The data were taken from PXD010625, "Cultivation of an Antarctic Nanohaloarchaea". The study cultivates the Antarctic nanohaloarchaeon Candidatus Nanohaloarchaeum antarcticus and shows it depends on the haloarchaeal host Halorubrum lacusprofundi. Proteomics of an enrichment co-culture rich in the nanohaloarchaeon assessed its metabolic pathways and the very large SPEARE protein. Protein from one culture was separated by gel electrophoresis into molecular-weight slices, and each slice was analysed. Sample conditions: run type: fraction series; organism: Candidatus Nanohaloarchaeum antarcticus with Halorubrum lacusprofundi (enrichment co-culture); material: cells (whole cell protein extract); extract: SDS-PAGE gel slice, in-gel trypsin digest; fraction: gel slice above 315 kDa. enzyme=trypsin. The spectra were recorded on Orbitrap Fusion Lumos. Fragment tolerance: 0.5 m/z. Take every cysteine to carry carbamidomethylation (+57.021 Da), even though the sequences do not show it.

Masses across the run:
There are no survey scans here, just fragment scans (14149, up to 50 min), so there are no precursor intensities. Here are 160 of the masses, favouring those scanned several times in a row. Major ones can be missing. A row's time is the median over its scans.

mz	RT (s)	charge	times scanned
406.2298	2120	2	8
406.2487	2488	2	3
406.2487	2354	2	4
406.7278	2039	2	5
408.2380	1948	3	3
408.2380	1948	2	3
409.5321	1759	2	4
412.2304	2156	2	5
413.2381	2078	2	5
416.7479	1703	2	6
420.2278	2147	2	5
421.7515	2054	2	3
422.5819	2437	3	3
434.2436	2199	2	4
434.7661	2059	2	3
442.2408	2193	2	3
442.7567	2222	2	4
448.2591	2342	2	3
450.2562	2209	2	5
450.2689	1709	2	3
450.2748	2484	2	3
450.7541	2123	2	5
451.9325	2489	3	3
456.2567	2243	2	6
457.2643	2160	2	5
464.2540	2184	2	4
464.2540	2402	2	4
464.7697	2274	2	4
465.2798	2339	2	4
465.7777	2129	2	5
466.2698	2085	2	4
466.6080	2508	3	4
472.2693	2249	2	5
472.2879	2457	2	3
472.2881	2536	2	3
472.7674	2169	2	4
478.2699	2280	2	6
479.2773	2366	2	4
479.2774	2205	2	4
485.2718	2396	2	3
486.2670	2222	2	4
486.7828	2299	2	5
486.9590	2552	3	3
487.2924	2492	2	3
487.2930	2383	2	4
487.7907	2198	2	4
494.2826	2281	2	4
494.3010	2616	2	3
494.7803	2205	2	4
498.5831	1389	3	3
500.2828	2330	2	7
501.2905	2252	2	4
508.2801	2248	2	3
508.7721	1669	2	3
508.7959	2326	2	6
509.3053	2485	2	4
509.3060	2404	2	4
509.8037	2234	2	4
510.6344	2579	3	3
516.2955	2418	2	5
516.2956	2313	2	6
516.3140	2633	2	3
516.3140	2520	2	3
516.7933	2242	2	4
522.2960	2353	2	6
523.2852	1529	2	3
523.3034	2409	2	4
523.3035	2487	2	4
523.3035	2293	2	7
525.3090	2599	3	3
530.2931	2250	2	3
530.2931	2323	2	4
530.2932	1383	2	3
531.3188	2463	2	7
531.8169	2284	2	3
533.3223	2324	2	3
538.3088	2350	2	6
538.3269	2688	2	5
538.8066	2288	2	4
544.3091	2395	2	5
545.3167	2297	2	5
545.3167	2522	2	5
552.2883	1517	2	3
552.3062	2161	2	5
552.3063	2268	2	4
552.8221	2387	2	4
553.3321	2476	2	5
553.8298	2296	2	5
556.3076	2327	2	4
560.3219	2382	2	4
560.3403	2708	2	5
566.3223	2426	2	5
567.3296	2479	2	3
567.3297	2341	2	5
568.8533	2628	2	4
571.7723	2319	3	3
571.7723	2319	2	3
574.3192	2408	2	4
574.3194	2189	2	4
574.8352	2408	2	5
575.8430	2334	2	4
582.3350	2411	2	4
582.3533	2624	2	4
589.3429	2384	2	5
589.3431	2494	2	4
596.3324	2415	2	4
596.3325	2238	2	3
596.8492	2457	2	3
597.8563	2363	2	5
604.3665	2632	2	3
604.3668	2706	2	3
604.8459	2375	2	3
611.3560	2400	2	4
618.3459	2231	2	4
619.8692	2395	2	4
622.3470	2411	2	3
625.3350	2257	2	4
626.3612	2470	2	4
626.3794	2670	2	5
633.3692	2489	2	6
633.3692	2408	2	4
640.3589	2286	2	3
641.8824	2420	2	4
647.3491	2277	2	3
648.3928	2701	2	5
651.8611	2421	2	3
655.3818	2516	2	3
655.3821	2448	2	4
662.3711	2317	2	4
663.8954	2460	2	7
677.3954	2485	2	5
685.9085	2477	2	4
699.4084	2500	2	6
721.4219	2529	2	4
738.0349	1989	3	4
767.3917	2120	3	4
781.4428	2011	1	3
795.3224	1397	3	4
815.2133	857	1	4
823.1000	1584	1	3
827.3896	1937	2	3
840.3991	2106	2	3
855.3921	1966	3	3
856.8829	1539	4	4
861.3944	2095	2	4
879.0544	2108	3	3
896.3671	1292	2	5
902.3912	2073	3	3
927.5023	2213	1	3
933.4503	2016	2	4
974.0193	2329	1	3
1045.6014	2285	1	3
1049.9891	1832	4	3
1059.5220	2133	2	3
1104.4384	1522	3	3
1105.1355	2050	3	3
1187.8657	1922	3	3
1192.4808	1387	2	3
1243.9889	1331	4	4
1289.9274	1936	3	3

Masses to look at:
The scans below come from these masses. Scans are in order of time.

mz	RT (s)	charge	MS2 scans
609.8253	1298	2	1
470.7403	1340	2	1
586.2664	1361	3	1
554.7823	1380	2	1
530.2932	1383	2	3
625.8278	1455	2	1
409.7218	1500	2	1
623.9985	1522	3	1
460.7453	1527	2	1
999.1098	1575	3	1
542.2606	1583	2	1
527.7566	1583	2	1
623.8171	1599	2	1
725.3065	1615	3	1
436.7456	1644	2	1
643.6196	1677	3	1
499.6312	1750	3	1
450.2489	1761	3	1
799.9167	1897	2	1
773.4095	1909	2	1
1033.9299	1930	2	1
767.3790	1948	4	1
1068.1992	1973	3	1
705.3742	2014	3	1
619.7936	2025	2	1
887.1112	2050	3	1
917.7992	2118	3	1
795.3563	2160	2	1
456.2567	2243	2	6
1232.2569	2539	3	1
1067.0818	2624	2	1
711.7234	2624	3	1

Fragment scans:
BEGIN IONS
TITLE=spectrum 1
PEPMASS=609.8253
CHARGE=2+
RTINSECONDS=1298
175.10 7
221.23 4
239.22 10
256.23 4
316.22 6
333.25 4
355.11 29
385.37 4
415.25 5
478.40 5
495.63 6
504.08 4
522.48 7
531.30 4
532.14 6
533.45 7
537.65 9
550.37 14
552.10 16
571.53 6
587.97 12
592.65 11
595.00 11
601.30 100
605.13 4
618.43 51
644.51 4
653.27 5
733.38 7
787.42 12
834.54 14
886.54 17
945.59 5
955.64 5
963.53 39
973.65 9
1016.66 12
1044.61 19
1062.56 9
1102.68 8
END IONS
Identified fragments: none
Candidate sequences: unassigned

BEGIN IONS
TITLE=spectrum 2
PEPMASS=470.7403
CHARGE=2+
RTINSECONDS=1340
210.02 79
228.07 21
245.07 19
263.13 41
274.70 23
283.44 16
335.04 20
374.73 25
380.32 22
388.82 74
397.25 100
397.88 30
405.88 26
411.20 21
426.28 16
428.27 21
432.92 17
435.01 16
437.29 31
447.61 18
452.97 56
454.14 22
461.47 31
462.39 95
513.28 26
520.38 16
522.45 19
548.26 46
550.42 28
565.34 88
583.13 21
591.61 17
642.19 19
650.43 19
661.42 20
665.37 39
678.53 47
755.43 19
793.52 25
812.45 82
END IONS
Identified fragments: 263.13 -> y2 | 513.28 -> y4 | 642.19 -> y5 | 755.43 -> y6 | 812.45 -> y7 | 428.27 -> b4 | 565.34 -> b5 | 678.53 -> b6 | 793.52 -> b7 | 397.25 -> b7++ | 245.07 -> y2-H2O | 411.20 -> b4-NH3 | 661.42 -> b6-NH3 | 650.43 -> a6 | 461.47 -> parent-H2O++
Candidate sequences:
1. KGIEHLDE | very strong, 99%

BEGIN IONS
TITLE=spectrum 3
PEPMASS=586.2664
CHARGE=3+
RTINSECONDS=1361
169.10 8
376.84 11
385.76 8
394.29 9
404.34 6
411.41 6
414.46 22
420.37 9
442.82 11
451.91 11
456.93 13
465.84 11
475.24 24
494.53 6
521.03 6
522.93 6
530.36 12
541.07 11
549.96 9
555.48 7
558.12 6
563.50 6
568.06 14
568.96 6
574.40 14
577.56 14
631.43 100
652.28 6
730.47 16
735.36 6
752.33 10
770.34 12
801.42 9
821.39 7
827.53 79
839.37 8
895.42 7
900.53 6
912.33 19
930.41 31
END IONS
Identified fragments: 404.34 -> y3 | 475.24 -> y4 | 574.40 -> y5 | 631.43 -> y6 | 730.47 -> y7 | 827.53 -> y8 | 414.46 -> y8++ | 494.53 -> y9++ | 770.34 -> b6 | 385.76 -> b6++ | 930.41 -> b7 | 465.84 -> b7++ | 652.28 -> b5-NH3 | 752.33 -> b6-H2O | 912.33 -> b7-H2O | 456.93 -> b7-H2O++
Candidate sequences:
1. QCHENTCPVGVATQR | very strong, 99%

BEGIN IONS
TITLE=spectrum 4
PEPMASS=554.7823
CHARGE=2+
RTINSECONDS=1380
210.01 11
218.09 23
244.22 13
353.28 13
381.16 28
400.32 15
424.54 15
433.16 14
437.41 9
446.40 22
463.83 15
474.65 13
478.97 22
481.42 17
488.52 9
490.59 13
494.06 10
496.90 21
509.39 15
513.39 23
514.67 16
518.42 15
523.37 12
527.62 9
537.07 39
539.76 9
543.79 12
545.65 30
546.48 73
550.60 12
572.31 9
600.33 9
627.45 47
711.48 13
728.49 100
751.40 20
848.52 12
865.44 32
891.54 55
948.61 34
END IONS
Identified fragments: 244.22 -> y2 | 400.32 -> y3 | 513.39 -> y4 | 627.45 -> y5 | 728.49 -> y6 | 891.54 -> y7 | 446.40 -> y7++ | 948.61 -> y8 | 218.09 -> b2 | 381.16 -> b3 | 865.44 -> b7 | 711.48 -> y6-NH3 | 353.28 -> a3 | 545.65 -> parent-H2O++
Candidate sequences:
1. CGYTNLRPK | very strong, 99%

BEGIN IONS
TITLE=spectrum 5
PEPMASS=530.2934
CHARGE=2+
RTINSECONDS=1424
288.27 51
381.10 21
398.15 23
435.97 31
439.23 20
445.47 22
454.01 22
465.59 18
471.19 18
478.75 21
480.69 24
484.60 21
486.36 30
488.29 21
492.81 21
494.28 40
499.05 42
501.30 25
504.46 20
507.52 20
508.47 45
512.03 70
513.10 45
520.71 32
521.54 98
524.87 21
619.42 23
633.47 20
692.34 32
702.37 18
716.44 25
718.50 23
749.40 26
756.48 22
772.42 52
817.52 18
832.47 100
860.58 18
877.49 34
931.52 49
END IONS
Identified fragments: 288.27 -> y2 | 504.46 -> y4 | 619.42 -> y5 | 718.50 -> y6 | 832.47 -> y7 | 931.52 -> y8 | 772.42 -> b7 | 486.36 -> y4-H2O | 521.54 -> parent-H2O++
Candidate sequences:
1. KVNVDTDLR | very strong, 98%

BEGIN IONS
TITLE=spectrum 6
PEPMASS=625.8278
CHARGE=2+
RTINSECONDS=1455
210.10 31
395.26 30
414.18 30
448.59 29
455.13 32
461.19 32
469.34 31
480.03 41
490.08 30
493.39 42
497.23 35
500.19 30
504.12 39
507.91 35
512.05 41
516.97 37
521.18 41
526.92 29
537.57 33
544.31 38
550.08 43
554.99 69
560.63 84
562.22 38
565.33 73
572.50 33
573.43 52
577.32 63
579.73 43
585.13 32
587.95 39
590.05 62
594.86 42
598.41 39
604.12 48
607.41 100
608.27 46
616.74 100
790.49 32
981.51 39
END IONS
Identified fragments: 461.19 -> y4 | 590.05 -> y5 | 981.51 -> y8 | 790.49 -> b6 | 616.74 -> parent-H2O++
Candidate sequences:
1. LRDYIEGQTR | strong, 90%

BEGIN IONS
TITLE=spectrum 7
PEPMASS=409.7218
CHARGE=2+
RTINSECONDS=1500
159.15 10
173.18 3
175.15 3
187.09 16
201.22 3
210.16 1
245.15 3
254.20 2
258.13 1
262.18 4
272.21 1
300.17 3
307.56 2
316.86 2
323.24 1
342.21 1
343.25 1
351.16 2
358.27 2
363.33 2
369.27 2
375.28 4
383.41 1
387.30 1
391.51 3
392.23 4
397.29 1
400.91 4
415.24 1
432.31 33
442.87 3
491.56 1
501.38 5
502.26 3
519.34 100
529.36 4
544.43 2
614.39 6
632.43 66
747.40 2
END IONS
Identified fragments: 175.15 -> y1 | 262.18 -> y2 | 375.28 -> y3 | 432.31 -> y4 | 519.34 -> y5 | 632.43 -> y6 | 187.09 -> b2 | 300.17 -> b3 | 245.15 -> y2-NH3 | 501.38 -> y5-H2O | 614.39 -> y6-H2O | 159.15 -> a2 | 529.36 -> a6 | 400.91 -> parent-H2O++
Candidate sequences:
1. GELSGLSR | very strong, 99%

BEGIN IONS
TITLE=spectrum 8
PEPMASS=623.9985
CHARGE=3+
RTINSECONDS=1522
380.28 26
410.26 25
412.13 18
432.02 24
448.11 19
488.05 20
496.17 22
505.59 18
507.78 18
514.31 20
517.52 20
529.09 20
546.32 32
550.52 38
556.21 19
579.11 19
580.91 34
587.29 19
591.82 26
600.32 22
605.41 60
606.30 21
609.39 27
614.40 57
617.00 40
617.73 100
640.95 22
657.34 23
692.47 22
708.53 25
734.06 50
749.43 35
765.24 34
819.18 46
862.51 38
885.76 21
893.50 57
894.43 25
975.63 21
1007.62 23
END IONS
Identified fragments: 609.39 -> y5 | 708.53 -> y6 | 893.50 -> y8 | 410.26 -> b4 | 862.51 -> b18++ | 894.43 -> y8 M+1
Candidate sequences:
1. SKGHPIGATGAGQVVEAYK | strong, 85%

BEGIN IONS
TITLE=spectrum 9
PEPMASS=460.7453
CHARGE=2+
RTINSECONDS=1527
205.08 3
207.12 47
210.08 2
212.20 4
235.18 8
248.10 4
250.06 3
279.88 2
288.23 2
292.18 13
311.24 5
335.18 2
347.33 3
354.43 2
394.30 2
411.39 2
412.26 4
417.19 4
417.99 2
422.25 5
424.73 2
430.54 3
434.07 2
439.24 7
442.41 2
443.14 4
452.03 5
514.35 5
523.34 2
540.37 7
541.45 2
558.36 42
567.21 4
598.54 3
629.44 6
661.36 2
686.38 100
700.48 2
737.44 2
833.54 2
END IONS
Identified fragments: 248.10 -> y2 | 347.33 -> y3 | 558.36 -> y5 | 279.88 -> y5++ | 629.44 -> y6 | 686.38 -> y7 | 833.54 -> y8 | 235.18 -> b2 | 292.18 -> b3 | 540.37 -> y5-H2O | 207.12 -> a2 | 541.45 -> y5-H2O M+1
Candidate sequences:
1. SFGAPNVTK | very strong, 99%

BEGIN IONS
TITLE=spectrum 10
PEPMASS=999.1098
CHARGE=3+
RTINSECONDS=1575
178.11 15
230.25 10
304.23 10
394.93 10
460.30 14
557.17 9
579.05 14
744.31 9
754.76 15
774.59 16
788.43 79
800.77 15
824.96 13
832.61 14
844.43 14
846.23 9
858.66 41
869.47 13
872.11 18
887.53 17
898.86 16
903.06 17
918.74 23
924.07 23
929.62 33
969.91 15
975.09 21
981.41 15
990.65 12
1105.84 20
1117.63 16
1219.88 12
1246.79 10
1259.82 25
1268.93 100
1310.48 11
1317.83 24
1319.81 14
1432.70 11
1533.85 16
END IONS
Identified fragments: 304.23 -> y2 | 788.43 -> y7 | 394.93 -> y7++ | 1117.63 -> y10 | 1246.79 -> y11 | 1317.83 -> y12 | 1432.70 -> y13 | 1533.85 -> y14 | 1105.84 -> y20++ | 1268.93 -> y23++ | 846.23 -> y23+++ | 460.30 -> b4 | 1259.82 -> y23-H2O++ | 869.47 -> b8-H2O or y8-H2O | 887.53 -> y8 or b8 | 981.41 -> b18-H2O++ or y18-H2O++ | 990.65 -> y18++ or b18++
Candidate sequences:
1. (ac)-STQTPTQTEESTETDAETEVPSKGDER | strong, 90%

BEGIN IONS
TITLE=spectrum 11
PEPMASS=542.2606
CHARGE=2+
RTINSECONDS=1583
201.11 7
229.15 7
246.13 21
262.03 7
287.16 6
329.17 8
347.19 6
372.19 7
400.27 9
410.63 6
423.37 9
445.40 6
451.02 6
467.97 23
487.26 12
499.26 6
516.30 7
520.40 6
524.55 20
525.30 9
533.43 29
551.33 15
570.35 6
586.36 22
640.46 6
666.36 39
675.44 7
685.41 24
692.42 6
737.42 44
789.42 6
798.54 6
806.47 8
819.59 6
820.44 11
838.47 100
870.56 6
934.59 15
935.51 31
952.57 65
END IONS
Identified fragments: 423.37 -> y3 | 551.33 -> y4 | 666.36 -> y5 | 737.42 -> y6 | 838.47 -> y7 | 952.57 -> y8 | 246.13 -> b2 | 347.19 -> b3 | 820.44 -> y7-H2O | 934.59 -> y8-H2O | 935.51 -> y8-NH3 | 467.97 -> y8-H2O++ | 229.15 -> b2-NH3 | 329.17 -> b3-H2O | 400.27 -> b4-H2O | 516.30 -> b5-NH3 | 806.47 -> b7-H2O | 533.43 -> parent-H2O++
Candidate sequences:
1. MNTADQYLK | very strong, 99%

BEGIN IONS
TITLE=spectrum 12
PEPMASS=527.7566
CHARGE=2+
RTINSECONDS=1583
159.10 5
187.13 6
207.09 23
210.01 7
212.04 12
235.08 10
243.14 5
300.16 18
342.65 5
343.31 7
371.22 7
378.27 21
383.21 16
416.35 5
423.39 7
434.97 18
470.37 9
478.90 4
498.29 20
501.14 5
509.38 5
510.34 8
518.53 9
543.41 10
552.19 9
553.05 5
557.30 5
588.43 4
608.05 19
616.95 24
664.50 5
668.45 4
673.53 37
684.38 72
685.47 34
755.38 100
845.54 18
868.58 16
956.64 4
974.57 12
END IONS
Identified fragments: 383.21 -> y3 | 498.29 -> y4 | 684.38 -> y5 | 342.65 -> y5++ | 755.38 -> y6 | 378.27 -> y6++ | 868.58 -> y7 | 434.97 -> y7++ | 470.37 -> y8++ | 187.13 -> b2 | 300.16 -> b3 | 371.22 -> b4 | 557.30 -> b5 | 518.53 -> parent-H2O++ | 685.47 -> y5 M+1
Candidate sequences:
1. DAIAWDHAR | very strong, 99%

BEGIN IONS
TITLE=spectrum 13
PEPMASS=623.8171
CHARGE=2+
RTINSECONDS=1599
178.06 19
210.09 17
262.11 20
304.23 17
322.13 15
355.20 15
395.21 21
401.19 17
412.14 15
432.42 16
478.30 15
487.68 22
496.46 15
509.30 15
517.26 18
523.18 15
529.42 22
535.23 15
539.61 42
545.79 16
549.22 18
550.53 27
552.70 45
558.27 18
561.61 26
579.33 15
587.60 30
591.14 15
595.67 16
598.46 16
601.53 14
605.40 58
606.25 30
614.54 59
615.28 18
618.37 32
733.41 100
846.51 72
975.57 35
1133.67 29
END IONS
Identified fragments: 432.42 -> y4 | 618.37 -> y6 | 733.41 -> y7 | 846.51 -> y8 | 975.57 -> y9 | 1133.67 -> y11 | 401.19 -> b4 | 496.46 -> b5-H2O | 614.54 -> parent-H2O++
Candidate sequences:
1. LGTEIDGESVAR | very strong, 99%

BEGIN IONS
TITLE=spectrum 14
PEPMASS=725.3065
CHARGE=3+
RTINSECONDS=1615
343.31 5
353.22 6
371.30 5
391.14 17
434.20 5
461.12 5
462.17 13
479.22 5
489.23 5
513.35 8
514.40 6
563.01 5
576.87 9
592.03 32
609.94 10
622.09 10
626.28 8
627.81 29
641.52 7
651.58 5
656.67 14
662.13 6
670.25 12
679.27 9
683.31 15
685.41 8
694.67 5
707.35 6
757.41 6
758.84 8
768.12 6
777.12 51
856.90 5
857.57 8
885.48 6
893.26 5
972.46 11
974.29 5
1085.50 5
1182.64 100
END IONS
Identified fragments: 489.23 -> y4 | 626.28 -> y5 | 757.41 -> y6 | 885.48 -> y7 | 972.46 -> y8 | 1085.50 -> y9 | 1182.64 -> y10 | 592.03 -> y10++ | 641.52 -> y11++ | 777.12 -> y14++ | 856.90 -> y15++ | 391.14 -> b3 | 462.17 -> b4 | 622.09 -> b5 | 893.26 -> b8 | 974.29 -> b9-H2O
Candidate sequences:
1. CDDACPSSVPLSQMHNEAR | very strong, 99%

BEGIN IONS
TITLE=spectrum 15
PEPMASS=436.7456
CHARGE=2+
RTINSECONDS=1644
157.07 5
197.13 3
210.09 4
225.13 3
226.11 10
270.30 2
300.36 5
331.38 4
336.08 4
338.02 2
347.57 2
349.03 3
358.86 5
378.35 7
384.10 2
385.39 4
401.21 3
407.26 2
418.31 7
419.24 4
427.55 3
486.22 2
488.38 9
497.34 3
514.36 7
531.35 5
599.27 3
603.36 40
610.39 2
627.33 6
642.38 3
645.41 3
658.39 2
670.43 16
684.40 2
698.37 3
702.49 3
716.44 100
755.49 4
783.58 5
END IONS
Identified fragments: 488.38 -> y4 | 603.36 -> y5 | 716.44 -> y6 | 358.86 -> y6++ | 157.07 -> b2 | 270.30 -> b3 | 385.39 -> b4 | 670.43 -> b6 | 783.58 -> b7 | 698.37 -> y6-H2O | 642.38 -> a6 | 755.49 -> a7
Candidate sequences:
1. GVIDRELA | very strong, 99%

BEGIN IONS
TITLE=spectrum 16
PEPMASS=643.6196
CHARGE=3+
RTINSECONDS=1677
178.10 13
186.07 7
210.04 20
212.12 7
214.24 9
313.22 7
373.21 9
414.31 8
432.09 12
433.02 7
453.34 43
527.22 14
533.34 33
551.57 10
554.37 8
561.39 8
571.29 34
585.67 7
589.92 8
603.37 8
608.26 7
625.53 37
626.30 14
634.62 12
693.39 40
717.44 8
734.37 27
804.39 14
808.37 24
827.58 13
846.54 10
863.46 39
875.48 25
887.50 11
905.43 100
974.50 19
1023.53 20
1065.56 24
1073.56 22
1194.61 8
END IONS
Identified fragments: 533.34 -> y5 | 693.39 -> y6 | 808.37 -> y7 | 905.43 -> y8 | 453.34 -> y8++ | 1065.56 -> y9 | 1194.61 -> y10 | 571.29 -> b5 | 734.37 -> b6 | 863.46 -> b7 | 1023.53 -> b8 | 827.58 -> y14-H2O++ | 554.37 -> b5-NH3 | 717.44 -> b6-NH3
Candidate sequences:
1. KQSNLYECPDCGFRGP at M+1 | strong, 90%

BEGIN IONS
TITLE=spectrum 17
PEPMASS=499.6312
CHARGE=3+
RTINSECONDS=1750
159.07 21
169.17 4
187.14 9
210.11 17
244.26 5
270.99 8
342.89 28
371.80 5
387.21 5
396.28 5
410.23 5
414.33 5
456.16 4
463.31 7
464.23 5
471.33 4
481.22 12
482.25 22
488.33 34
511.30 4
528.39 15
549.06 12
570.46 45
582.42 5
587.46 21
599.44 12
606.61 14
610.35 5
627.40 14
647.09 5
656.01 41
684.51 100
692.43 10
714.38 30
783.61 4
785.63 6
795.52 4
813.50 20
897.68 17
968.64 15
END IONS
Identified fragments: 387.21 -> y3 | 488.33 -> y4 | 587.46 -> y5 | 684.51 -> y6 | 342.89 -> y6++ | 783.61 -> y7 | 897.68 -> y8 | 968.64 -> y9 | 549.06 -> y10++ | 606.61 -> y11++ | 656.01 -> y12++ | 187.14 -> b2 | 714.38 -> b7 | 813.50 -> b8 | 471.33 -> y4-NH3 | 570.46 -> y5-NH3 | 647.09 -> y12-H2O++ | 169.17 -> b2-H2O | 511.30 -> b5-H2O | 582.42 -> b6-H2O | 795.52 -> b8-H2O | 159.07 -> a2
Candidate sequences:
1. SVVDKANVPVTVIR | very strong, 99%

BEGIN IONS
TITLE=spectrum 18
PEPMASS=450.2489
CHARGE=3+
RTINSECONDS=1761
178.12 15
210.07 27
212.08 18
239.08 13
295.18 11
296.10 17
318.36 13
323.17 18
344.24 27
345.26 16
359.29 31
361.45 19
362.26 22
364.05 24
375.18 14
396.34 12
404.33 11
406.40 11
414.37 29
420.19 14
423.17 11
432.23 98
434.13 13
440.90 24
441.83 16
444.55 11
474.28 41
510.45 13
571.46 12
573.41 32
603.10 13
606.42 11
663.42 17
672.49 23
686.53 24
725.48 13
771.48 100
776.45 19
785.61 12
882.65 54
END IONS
Identified fragments: 359.29 -> y3 | 474.28 -> y4 | 573.41 -> y5 | 686.53 -> y6 | 785.61 -> y7 | 882.65 -> y8 | 510.45 -> y9++ | 603.10 -> y11++ | 663.42 -> b7 | 776.45 -> b8 | 444.55 -> parent-H2O+++
Candidate sequences:
1. GSANHPVLVDLAR | very strong, 99%

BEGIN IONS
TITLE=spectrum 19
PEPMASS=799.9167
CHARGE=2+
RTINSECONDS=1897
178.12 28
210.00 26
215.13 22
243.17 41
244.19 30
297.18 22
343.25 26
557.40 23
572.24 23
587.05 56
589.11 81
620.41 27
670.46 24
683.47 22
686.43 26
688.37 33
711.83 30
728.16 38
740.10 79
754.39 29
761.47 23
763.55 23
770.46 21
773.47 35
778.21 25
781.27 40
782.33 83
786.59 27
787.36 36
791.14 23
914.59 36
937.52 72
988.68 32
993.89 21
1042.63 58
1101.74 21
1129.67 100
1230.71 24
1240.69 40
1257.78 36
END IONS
Identified fragments: 343.25 -> y3 | 686.43 -> y6 | 914.59 -> y8 | 1042.63 -> y10 | 1129.67 -> y11 | 1257.78 -> y12 | 243.17 -> b2 | 557.40 -> b5 | 1240.69 -> y12-NH3 | 620.41 -> y12-H2O++ | 215.13 -> a2 | 770.46 -> a8 | 791.14 -> parent-H2O++
Candidate sequences:
1. ELVQSGALDVDEVPK | very strong, 99%

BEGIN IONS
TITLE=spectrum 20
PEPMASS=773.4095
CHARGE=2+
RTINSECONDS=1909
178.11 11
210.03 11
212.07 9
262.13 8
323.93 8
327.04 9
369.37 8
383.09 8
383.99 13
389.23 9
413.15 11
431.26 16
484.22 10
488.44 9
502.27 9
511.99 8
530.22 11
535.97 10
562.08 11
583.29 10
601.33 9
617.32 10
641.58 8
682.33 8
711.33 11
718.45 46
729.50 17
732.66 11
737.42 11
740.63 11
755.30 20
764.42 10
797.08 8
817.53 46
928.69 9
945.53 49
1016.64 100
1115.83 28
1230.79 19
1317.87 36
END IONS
Identified fragments: 389.23 -> y3 | 488.44 -> y4 | 617.32 -> y5 | 718.45 -> y6 | 817.53 -> y7 | 945.53 -> y8 | 1016.64 -> y9 | 1115.83 -> y10 | 1230.79 -> y11 | 1317.87 -> y12 | 431.26 -> b4 | 530.22 -> b5 | 601.33 -> b6 | 729.50 -> b7 | 413.15 -> b4-H2O | 583.29 -> b6-H2O | 711.33 -> b7-H2O | 502.27 -> a5 | 764.42 -> parent-H2O++
Candidate sequences:
1. EVSDVAQVTEVTIR | very strong, 99%

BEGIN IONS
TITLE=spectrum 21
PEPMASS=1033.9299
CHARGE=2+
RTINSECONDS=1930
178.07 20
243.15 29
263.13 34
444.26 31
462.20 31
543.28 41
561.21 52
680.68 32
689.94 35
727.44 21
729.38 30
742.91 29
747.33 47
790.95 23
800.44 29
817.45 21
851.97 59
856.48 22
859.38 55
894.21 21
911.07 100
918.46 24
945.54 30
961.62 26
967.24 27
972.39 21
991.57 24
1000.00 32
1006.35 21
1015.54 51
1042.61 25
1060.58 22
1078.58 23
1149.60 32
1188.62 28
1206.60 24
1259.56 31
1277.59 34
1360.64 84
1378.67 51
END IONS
Identified fragments: 263.13 -> y2 | 918.46 -> y9 | 462.20 -> b5 | 561.21 -> b6 | 747.33 -> b8 | 1078.58 -> b11 | 1149.60 -> b12 | 1206.60 -> b13 | 1277.59 -> b14 | 1378.67 -> b15 | 444.26 -> b5-H2O | 543.28 -> b6-H2O | 729.38 -> b8-H2O | 1060.58 -> b11-H2O | 1188.62 -> b13-H2O | 1259.56 -> b14-H2O | 1360.64 -> b15-H2O
Candidate sequences:
1. SGSDDVGESEDAGATIELADE | strong, 90%

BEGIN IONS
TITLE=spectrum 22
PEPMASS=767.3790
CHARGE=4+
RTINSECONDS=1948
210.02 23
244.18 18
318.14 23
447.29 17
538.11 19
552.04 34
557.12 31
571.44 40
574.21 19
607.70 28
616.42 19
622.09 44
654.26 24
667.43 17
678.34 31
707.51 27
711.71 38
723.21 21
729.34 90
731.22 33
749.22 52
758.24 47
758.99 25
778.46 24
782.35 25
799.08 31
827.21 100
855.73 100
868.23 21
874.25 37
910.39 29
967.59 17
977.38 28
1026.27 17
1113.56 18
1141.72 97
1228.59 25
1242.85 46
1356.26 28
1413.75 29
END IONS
Identified fragments: 616.42 -> y5 | 731.22 -> y6 | 1141.72 -> y10 | 571.44 -> y10++ | 1242.85 -> y11 | 622.09 -> y11++ | 729.34 -> y13++ | 778.46 -> y14++ | 827.21 -> y15++ | 552.04 -> y15+++ | 855.73 -> y16++ | 977.38 -> y18++ | 799.08 -> y23+++ | 874.25 -> y25+++ | 318.14 -> b3 | 447.29 -> b4 | 1113.56 -> b11 | 1228.59 -> b12 | 1413.75 -> b14 | 707.51 -> b14++ | 654.26 -> b6-H2O | 967.59 -> b10-NH3
Candidate sequences:
1. SDDEPKPGSAEDQGPVTITPELADRLAEK at M+1 | very strong, 99%

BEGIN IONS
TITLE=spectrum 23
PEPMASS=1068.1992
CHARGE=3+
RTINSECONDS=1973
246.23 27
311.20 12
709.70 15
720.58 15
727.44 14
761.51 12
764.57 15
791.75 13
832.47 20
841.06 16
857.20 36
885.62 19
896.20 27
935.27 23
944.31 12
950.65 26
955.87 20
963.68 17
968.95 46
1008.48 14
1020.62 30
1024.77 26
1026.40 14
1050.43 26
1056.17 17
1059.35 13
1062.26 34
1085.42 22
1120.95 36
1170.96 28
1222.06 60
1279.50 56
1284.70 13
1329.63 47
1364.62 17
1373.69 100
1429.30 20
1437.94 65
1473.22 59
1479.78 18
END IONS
Identified fragments: 246.23 -> y2 | 885.62 -> y17++ | 935.27 -> y18++ | 963.68 -> y19++ | 1020.62 -> y20++ | 1085.42 -> y21++ | 1120.95 -> y22++ | 1170.96 -> y23++ | 1222.06 -> y24++ | 1279.50 -> y25++ | 1329.63 -> y26++ | 1437.94 -> y28++ | 1473.22 -> y29++ | 761.51 -> b7 | 727.44 -> y6-H2O | 311.20 -> b3-H2O | 1062.26 -> parent-H2O+++
Candidate sequences:
1. (ac)-SKAESTDTTAENGVIQSVSGPVVSARDLDAR | weak, 50%
2. SK(ac)AESTDTTAENGVIQSVSGPVVSARDLDAR | weak, 40%
The site of the modification is ambiguous.

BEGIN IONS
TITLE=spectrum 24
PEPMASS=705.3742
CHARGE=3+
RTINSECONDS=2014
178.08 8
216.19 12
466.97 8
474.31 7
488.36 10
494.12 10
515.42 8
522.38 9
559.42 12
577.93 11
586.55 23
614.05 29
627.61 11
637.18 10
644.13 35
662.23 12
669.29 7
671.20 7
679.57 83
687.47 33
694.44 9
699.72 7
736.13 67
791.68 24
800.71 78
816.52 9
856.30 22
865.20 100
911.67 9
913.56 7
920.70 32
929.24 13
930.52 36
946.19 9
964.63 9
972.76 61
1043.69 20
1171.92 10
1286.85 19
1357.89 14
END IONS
Identified fragments: 488.36 -> y4 | 559.42 -> y5 | 687.47 -> y6 | 816.52 -> y7 | 930.52 -> y8 | 1043.69 -> y9 | 522.38 -> y9++ | 1171.92 -> y10 | 586.55 -> y10++ | 1286.85 -> y11 | 644.13 -> y11++ | 1357.89 -> y12 | 679.57 -> y12++ | 736.13 -> y13++ | 800.71 -> y14++ | 865.20 -> y15++ | 929.24 -> y16++ | 972.76 -> y17++ | 515.42 -> b5 | 669.29 -> y6-H2O | 913.56 -> y8-NH3 | 791.68 -> y14-H2O++ | 856.30 -> y15-H2O++ | 699.72 -> parent-H2O+++
Candidate sequences:
1. GLSQEELADQLNEKASLIR | very strong, 99%

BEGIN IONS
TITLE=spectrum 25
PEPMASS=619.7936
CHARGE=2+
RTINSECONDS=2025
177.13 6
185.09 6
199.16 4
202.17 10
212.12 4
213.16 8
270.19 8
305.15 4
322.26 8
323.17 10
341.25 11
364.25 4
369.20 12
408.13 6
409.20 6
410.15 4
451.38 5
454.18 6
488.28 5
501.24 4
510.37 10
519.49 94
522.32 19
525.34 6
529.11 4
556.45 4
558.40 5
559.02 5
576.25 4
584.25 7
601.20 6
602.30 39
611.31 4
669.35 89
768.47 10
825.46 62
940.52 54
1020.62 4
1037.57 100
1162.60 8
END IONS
Identified fragments: 322.26 -> y2 | 451.38 -> y3 | 522.32 -> y4 | 669.35 -> y5 | 768.47 -> y6 | 825.46 -> y7 | 940.52 -> y8 | 1037.57 -> y9 | 519.49 -> y9++ | 576.25 -> y10++ | 202.17 -> b2 | 305.15 -> y2-NH3 | 1020.62 -> y9-NH3 | 510.37 -> y9-H2O++ | 185.09 -> b2-NH3 | 454.18 -> b5-NH3
Candidate sequences:
1. SNPDGVFAEFR | very strong, 99%

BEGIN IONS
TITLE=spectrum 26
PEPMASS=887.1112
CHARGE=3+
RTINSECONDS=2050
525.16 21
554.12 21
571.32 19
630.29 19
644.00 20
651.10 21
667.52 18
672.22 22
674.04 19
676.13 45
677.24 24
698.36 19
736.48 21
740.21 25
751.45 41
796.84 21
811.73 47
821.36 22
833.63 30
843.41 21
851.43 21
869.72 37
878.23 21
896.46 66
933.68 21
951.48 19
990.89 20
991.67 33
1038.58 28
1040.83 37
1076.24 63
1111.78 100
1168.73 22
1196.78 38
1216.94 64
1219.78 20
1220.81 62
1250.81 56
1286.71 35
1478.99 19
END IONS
Identified fragments: 571.32 -> y5 | 896.46 -> y8 | 1250.81 -> y11 | 740.21 -> y14++ | 796.84 -> y15++ | 933.68 -> y17++ | 990.89 -> y18++ | 1040.83 -> y19++ | 1076.24 -> y20++ | 1111.78 -> y21++ | 1216.94 -> y23++ | 811.73 -> y23+++
Candidate sequences:
1. GAVPLAAVDCLNGGNPEKPEVYGGFK | strong, 90%

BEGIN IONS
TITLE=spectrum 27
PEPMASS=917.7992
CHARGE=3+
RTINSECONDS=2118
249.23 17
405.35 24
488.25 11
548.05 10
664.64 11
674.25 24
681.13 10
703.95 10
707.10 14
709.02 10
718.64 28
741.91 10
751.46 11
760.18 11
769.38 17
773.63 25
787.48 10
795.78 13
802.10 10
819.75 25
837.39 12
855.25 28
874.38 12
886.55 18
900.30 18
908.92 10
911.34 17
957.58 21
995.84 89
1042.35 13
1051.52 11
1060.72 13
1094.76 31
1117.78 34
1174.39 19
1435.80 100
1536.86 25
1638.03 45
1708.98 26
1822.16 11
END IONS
Identified fragments: 488.25 -> y4 | 674.25 -> y6 | 773.63 -> y7 | 886.55 -> y8 | 957.58 -> y9 | 1094.76 -> y10 | 548.05 -> y10++ | 1435.80 -> y13 | 718.64 -> y13++ | 1536.86 -> y14 | 769.38 -> y14++ | 1638.03 -> y15 | 819.75 -> y15++ | 1708.98 -> y16 | 855.25 -> y16++ | 1822.16 -> y17 | 995.84 -> y19++ | 1117.78 -> y21++ | 1174.39 -> y22++ | 405.35 -> b3 | 760.18 -> y14-H2O++ | 249.23 -> a2
Candidate sequences:
1. YIQIDEPALATTPEDHAIVGEALER | very strong, 99%

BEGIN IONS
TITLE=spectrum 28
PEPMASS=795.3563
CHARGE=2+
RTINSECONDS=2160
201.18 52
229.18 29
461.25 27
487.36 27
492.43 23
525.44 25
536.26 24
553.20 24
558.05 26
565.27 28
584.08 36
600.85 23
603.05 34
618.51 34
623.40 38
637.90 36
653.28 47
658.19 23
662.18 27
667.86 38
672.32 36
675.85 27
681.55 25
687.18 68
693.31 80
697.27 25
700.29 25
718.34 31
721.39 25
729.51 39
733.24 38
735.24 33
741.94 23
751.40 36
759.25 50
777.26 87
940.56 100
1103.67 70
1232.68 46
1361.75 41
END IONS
Identified fragments: 536.26 -> y4 | 623.40 -> y5 | 940.56 -> y8 | 1103.67 -> y9 | 1232.68 -> y10 | 1361.75 -> y11 | 681.55 -> y11++ | 229.18 -> b2 | 487.36 -> b4 | 201.18 -> a2
Candidate sequences:
1. DIEEYGMESFIEK | very strong, 99%

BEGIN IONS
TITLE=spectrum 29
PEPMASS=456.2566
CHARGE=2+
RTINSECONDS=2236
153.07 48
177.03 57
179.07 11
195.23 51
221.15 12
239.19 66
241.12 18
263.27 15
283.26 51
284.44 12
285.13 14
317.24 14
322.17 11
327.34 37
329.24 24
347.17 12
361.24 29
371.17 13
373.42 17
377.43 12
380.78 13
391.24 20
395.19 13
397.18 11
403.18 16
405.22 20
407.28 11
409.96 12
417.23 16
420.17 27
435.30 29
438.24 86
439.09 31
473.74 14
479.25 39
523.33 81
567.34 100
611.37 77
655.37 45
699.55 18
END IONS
Identified fragments: none
Candidate sequences: no reliable match

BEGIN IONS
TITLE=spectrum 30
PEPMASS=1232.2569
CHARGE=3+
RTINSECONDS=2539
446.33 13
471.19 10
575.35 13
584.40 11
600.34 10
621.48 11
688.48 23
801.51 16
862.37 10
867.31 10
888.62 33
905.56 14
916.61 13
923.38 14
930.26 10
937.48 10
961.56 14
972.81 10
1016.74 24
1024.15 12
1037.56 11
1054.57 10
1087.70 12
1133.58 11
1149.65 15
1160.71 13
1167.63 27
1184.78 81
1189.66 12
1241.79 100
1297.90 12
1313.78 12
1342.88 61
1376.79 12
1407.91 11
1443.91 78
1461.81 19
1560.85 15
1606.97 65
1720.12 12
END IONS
Identified fragments: 446.33 -> y4 | 575.35 -> y5 | 688.48 -> y6 | 801.51 -> y7 | 888.62 -> y8 | 1016.74 -> y9 | 1087.70 -> y10 | 1184.78 -> y11 | 1241.79 -> y12 | 621.48 -> y12++ | 1342.88 -> y13 | 1443.91 -> y14 | 1606.97 -> y15 | 1720.12 -> y16 | 600.34 -> b6 | 1054.57 -> b11 | 1167.63 -> b12 | 1461.81 -> b14 | 1560.85 -> b15 | 1037.56 -> b11-NH3 | 1149.65 -> b12-H2O
Candidate sequences:
1. EGNVAEGPGENIFM(ox)VNDGEIYTTGPAQSILEGITR | very strong, 99%

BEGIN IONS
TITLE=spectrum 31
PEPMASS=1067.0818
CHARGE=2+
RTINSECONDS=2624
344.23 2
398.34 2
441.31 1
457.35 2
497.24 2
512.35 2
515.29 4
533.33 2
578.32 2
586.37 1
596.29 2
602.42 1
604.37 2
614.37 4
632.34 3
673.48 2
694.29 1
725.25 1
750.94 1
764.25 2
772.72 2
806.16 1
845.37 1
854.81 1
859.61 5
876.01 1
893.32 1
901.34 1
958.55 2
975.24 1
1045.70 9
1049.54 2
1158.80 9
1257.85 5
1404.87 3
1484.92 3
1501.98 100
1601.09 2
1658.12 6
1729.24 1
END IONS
Identified fragments: 602.42 -> y5 | 673.48 -> y6 | 772.72 -> y7 | 859.61 -> y8 | 1045.70 -> y10 | 1158.80 -> y11 | 1257.85 -> y12 | 1404.87 -> y13 | 1501.98 -> y14 | 1658.12 -> y16 | 533.33 -> b6 | 632.34 -> b7 | 1484.92 -> y14-NH3 | 515.29 -> b6-H2O | 614.37 -> b7-H2O
Candidate sequences:
1. TSESAGVPFVISVSVANSILR | very strong, 99%

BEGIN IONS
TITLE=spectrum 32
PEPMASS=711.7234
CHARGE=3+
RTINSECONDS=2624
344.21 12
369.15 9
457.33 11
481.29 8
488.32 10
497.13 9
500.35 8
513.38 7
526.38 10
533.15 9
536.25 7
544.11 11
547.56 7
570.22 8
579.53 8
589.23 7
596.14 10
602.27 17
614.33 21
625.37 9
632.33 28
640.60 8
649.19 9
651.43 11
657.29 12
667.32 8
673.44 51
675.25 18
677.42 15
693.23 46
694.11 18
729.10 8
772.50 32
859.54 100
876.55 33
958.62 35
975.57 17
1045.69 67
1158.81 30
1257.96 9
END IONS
The same neutral mass as scan 31, at another charge and at about the same time. Shared peaks include scan 31's b6, b7, y5, y6, y7, y8, y10 and y11.
Identified fragments: 488.32 -> y4 | 602.27 -> y5 | 673.44 -> y6 | 772.50 -> y7 | 859.54 -> y8 | 958.62 -> y9 | 1045.69 -> y10 | 1158.81 -> y11 | 533.15 -> b6 | 632.33 -> b7 | 876.55 -> b9 | 975.57 -> b10 | 614.33 -> b7-H2O | 579.53 -> b12-H2O++
Candidate sequences:
1. TSESAGVPFVISVSVANSILR | very strong, 99%

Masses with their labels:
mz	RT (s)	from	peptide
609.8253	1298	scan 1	unknown
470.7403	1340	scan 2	KGIEHLDE
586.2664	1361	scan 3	QCHENTCPVGVATQR
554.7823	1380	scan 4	CGYTNLRPK
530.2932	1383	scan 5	KVNVDTDLR
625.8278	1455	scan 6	LRDYIEGQTR
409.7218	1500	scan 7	GELSGLSR
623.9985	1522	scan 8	SKGHPIGATGAGQVVEAYK
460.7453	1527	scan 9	SFGAPNVTK
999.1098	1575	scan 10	(ac)-STQTPTQTEESTETDAETEVPSKGDER
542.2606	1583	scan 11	MNTADQYLK
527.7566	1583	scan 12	DAIAWDHAR
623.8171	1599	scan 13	LGTEIDGESVAR
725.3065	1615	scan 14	CDDACPSSVPLSQMHNEAR
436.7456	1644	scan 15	GVIDRELA
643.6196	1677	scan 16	KQSNLYECPDCGFRGP at M+1
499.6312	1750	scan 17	SVVDKANVPVTVIR
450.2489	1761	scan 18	GSANHPVLVDLAR
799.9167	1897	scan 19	ELVQSGALDVDEVPK
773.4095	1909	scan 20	EVSDVAQVTEVTIR
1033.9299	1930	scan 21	SGSDDVGESEDAGATIELADE
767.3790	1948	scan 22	SDDEPKPGSAEDQGPVTITPELADRLAEK at M+1
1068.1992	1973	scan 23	(ac)-SKAESTDTTAENGVIQSVSGPVVSARDLDAR (site uncertain)
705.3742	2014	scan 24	GLSQEELADQLNEKASLIR
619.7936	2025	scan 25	SNPDGVFAEFR
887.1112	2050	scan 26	GAVPLAAVDCLNGGNPEKPEVYGGFK
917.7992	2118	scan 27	YIQIDEPALATTPEDHAIVGEALER
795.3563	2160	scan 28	DIEEYGMESFIEK
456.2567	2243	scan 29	probably a PEG-type polymer or detergent, in a series 44.026 Da apart in neutral mass
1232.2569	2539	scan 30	EGNVAEGPGENIFM(ox)VNDGEIYTTGPAQSILEGITR
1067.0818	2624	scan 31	TSESAGVPFVISVSVANSILR
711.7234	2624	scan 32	TSESAGVPFVISVSVANSILR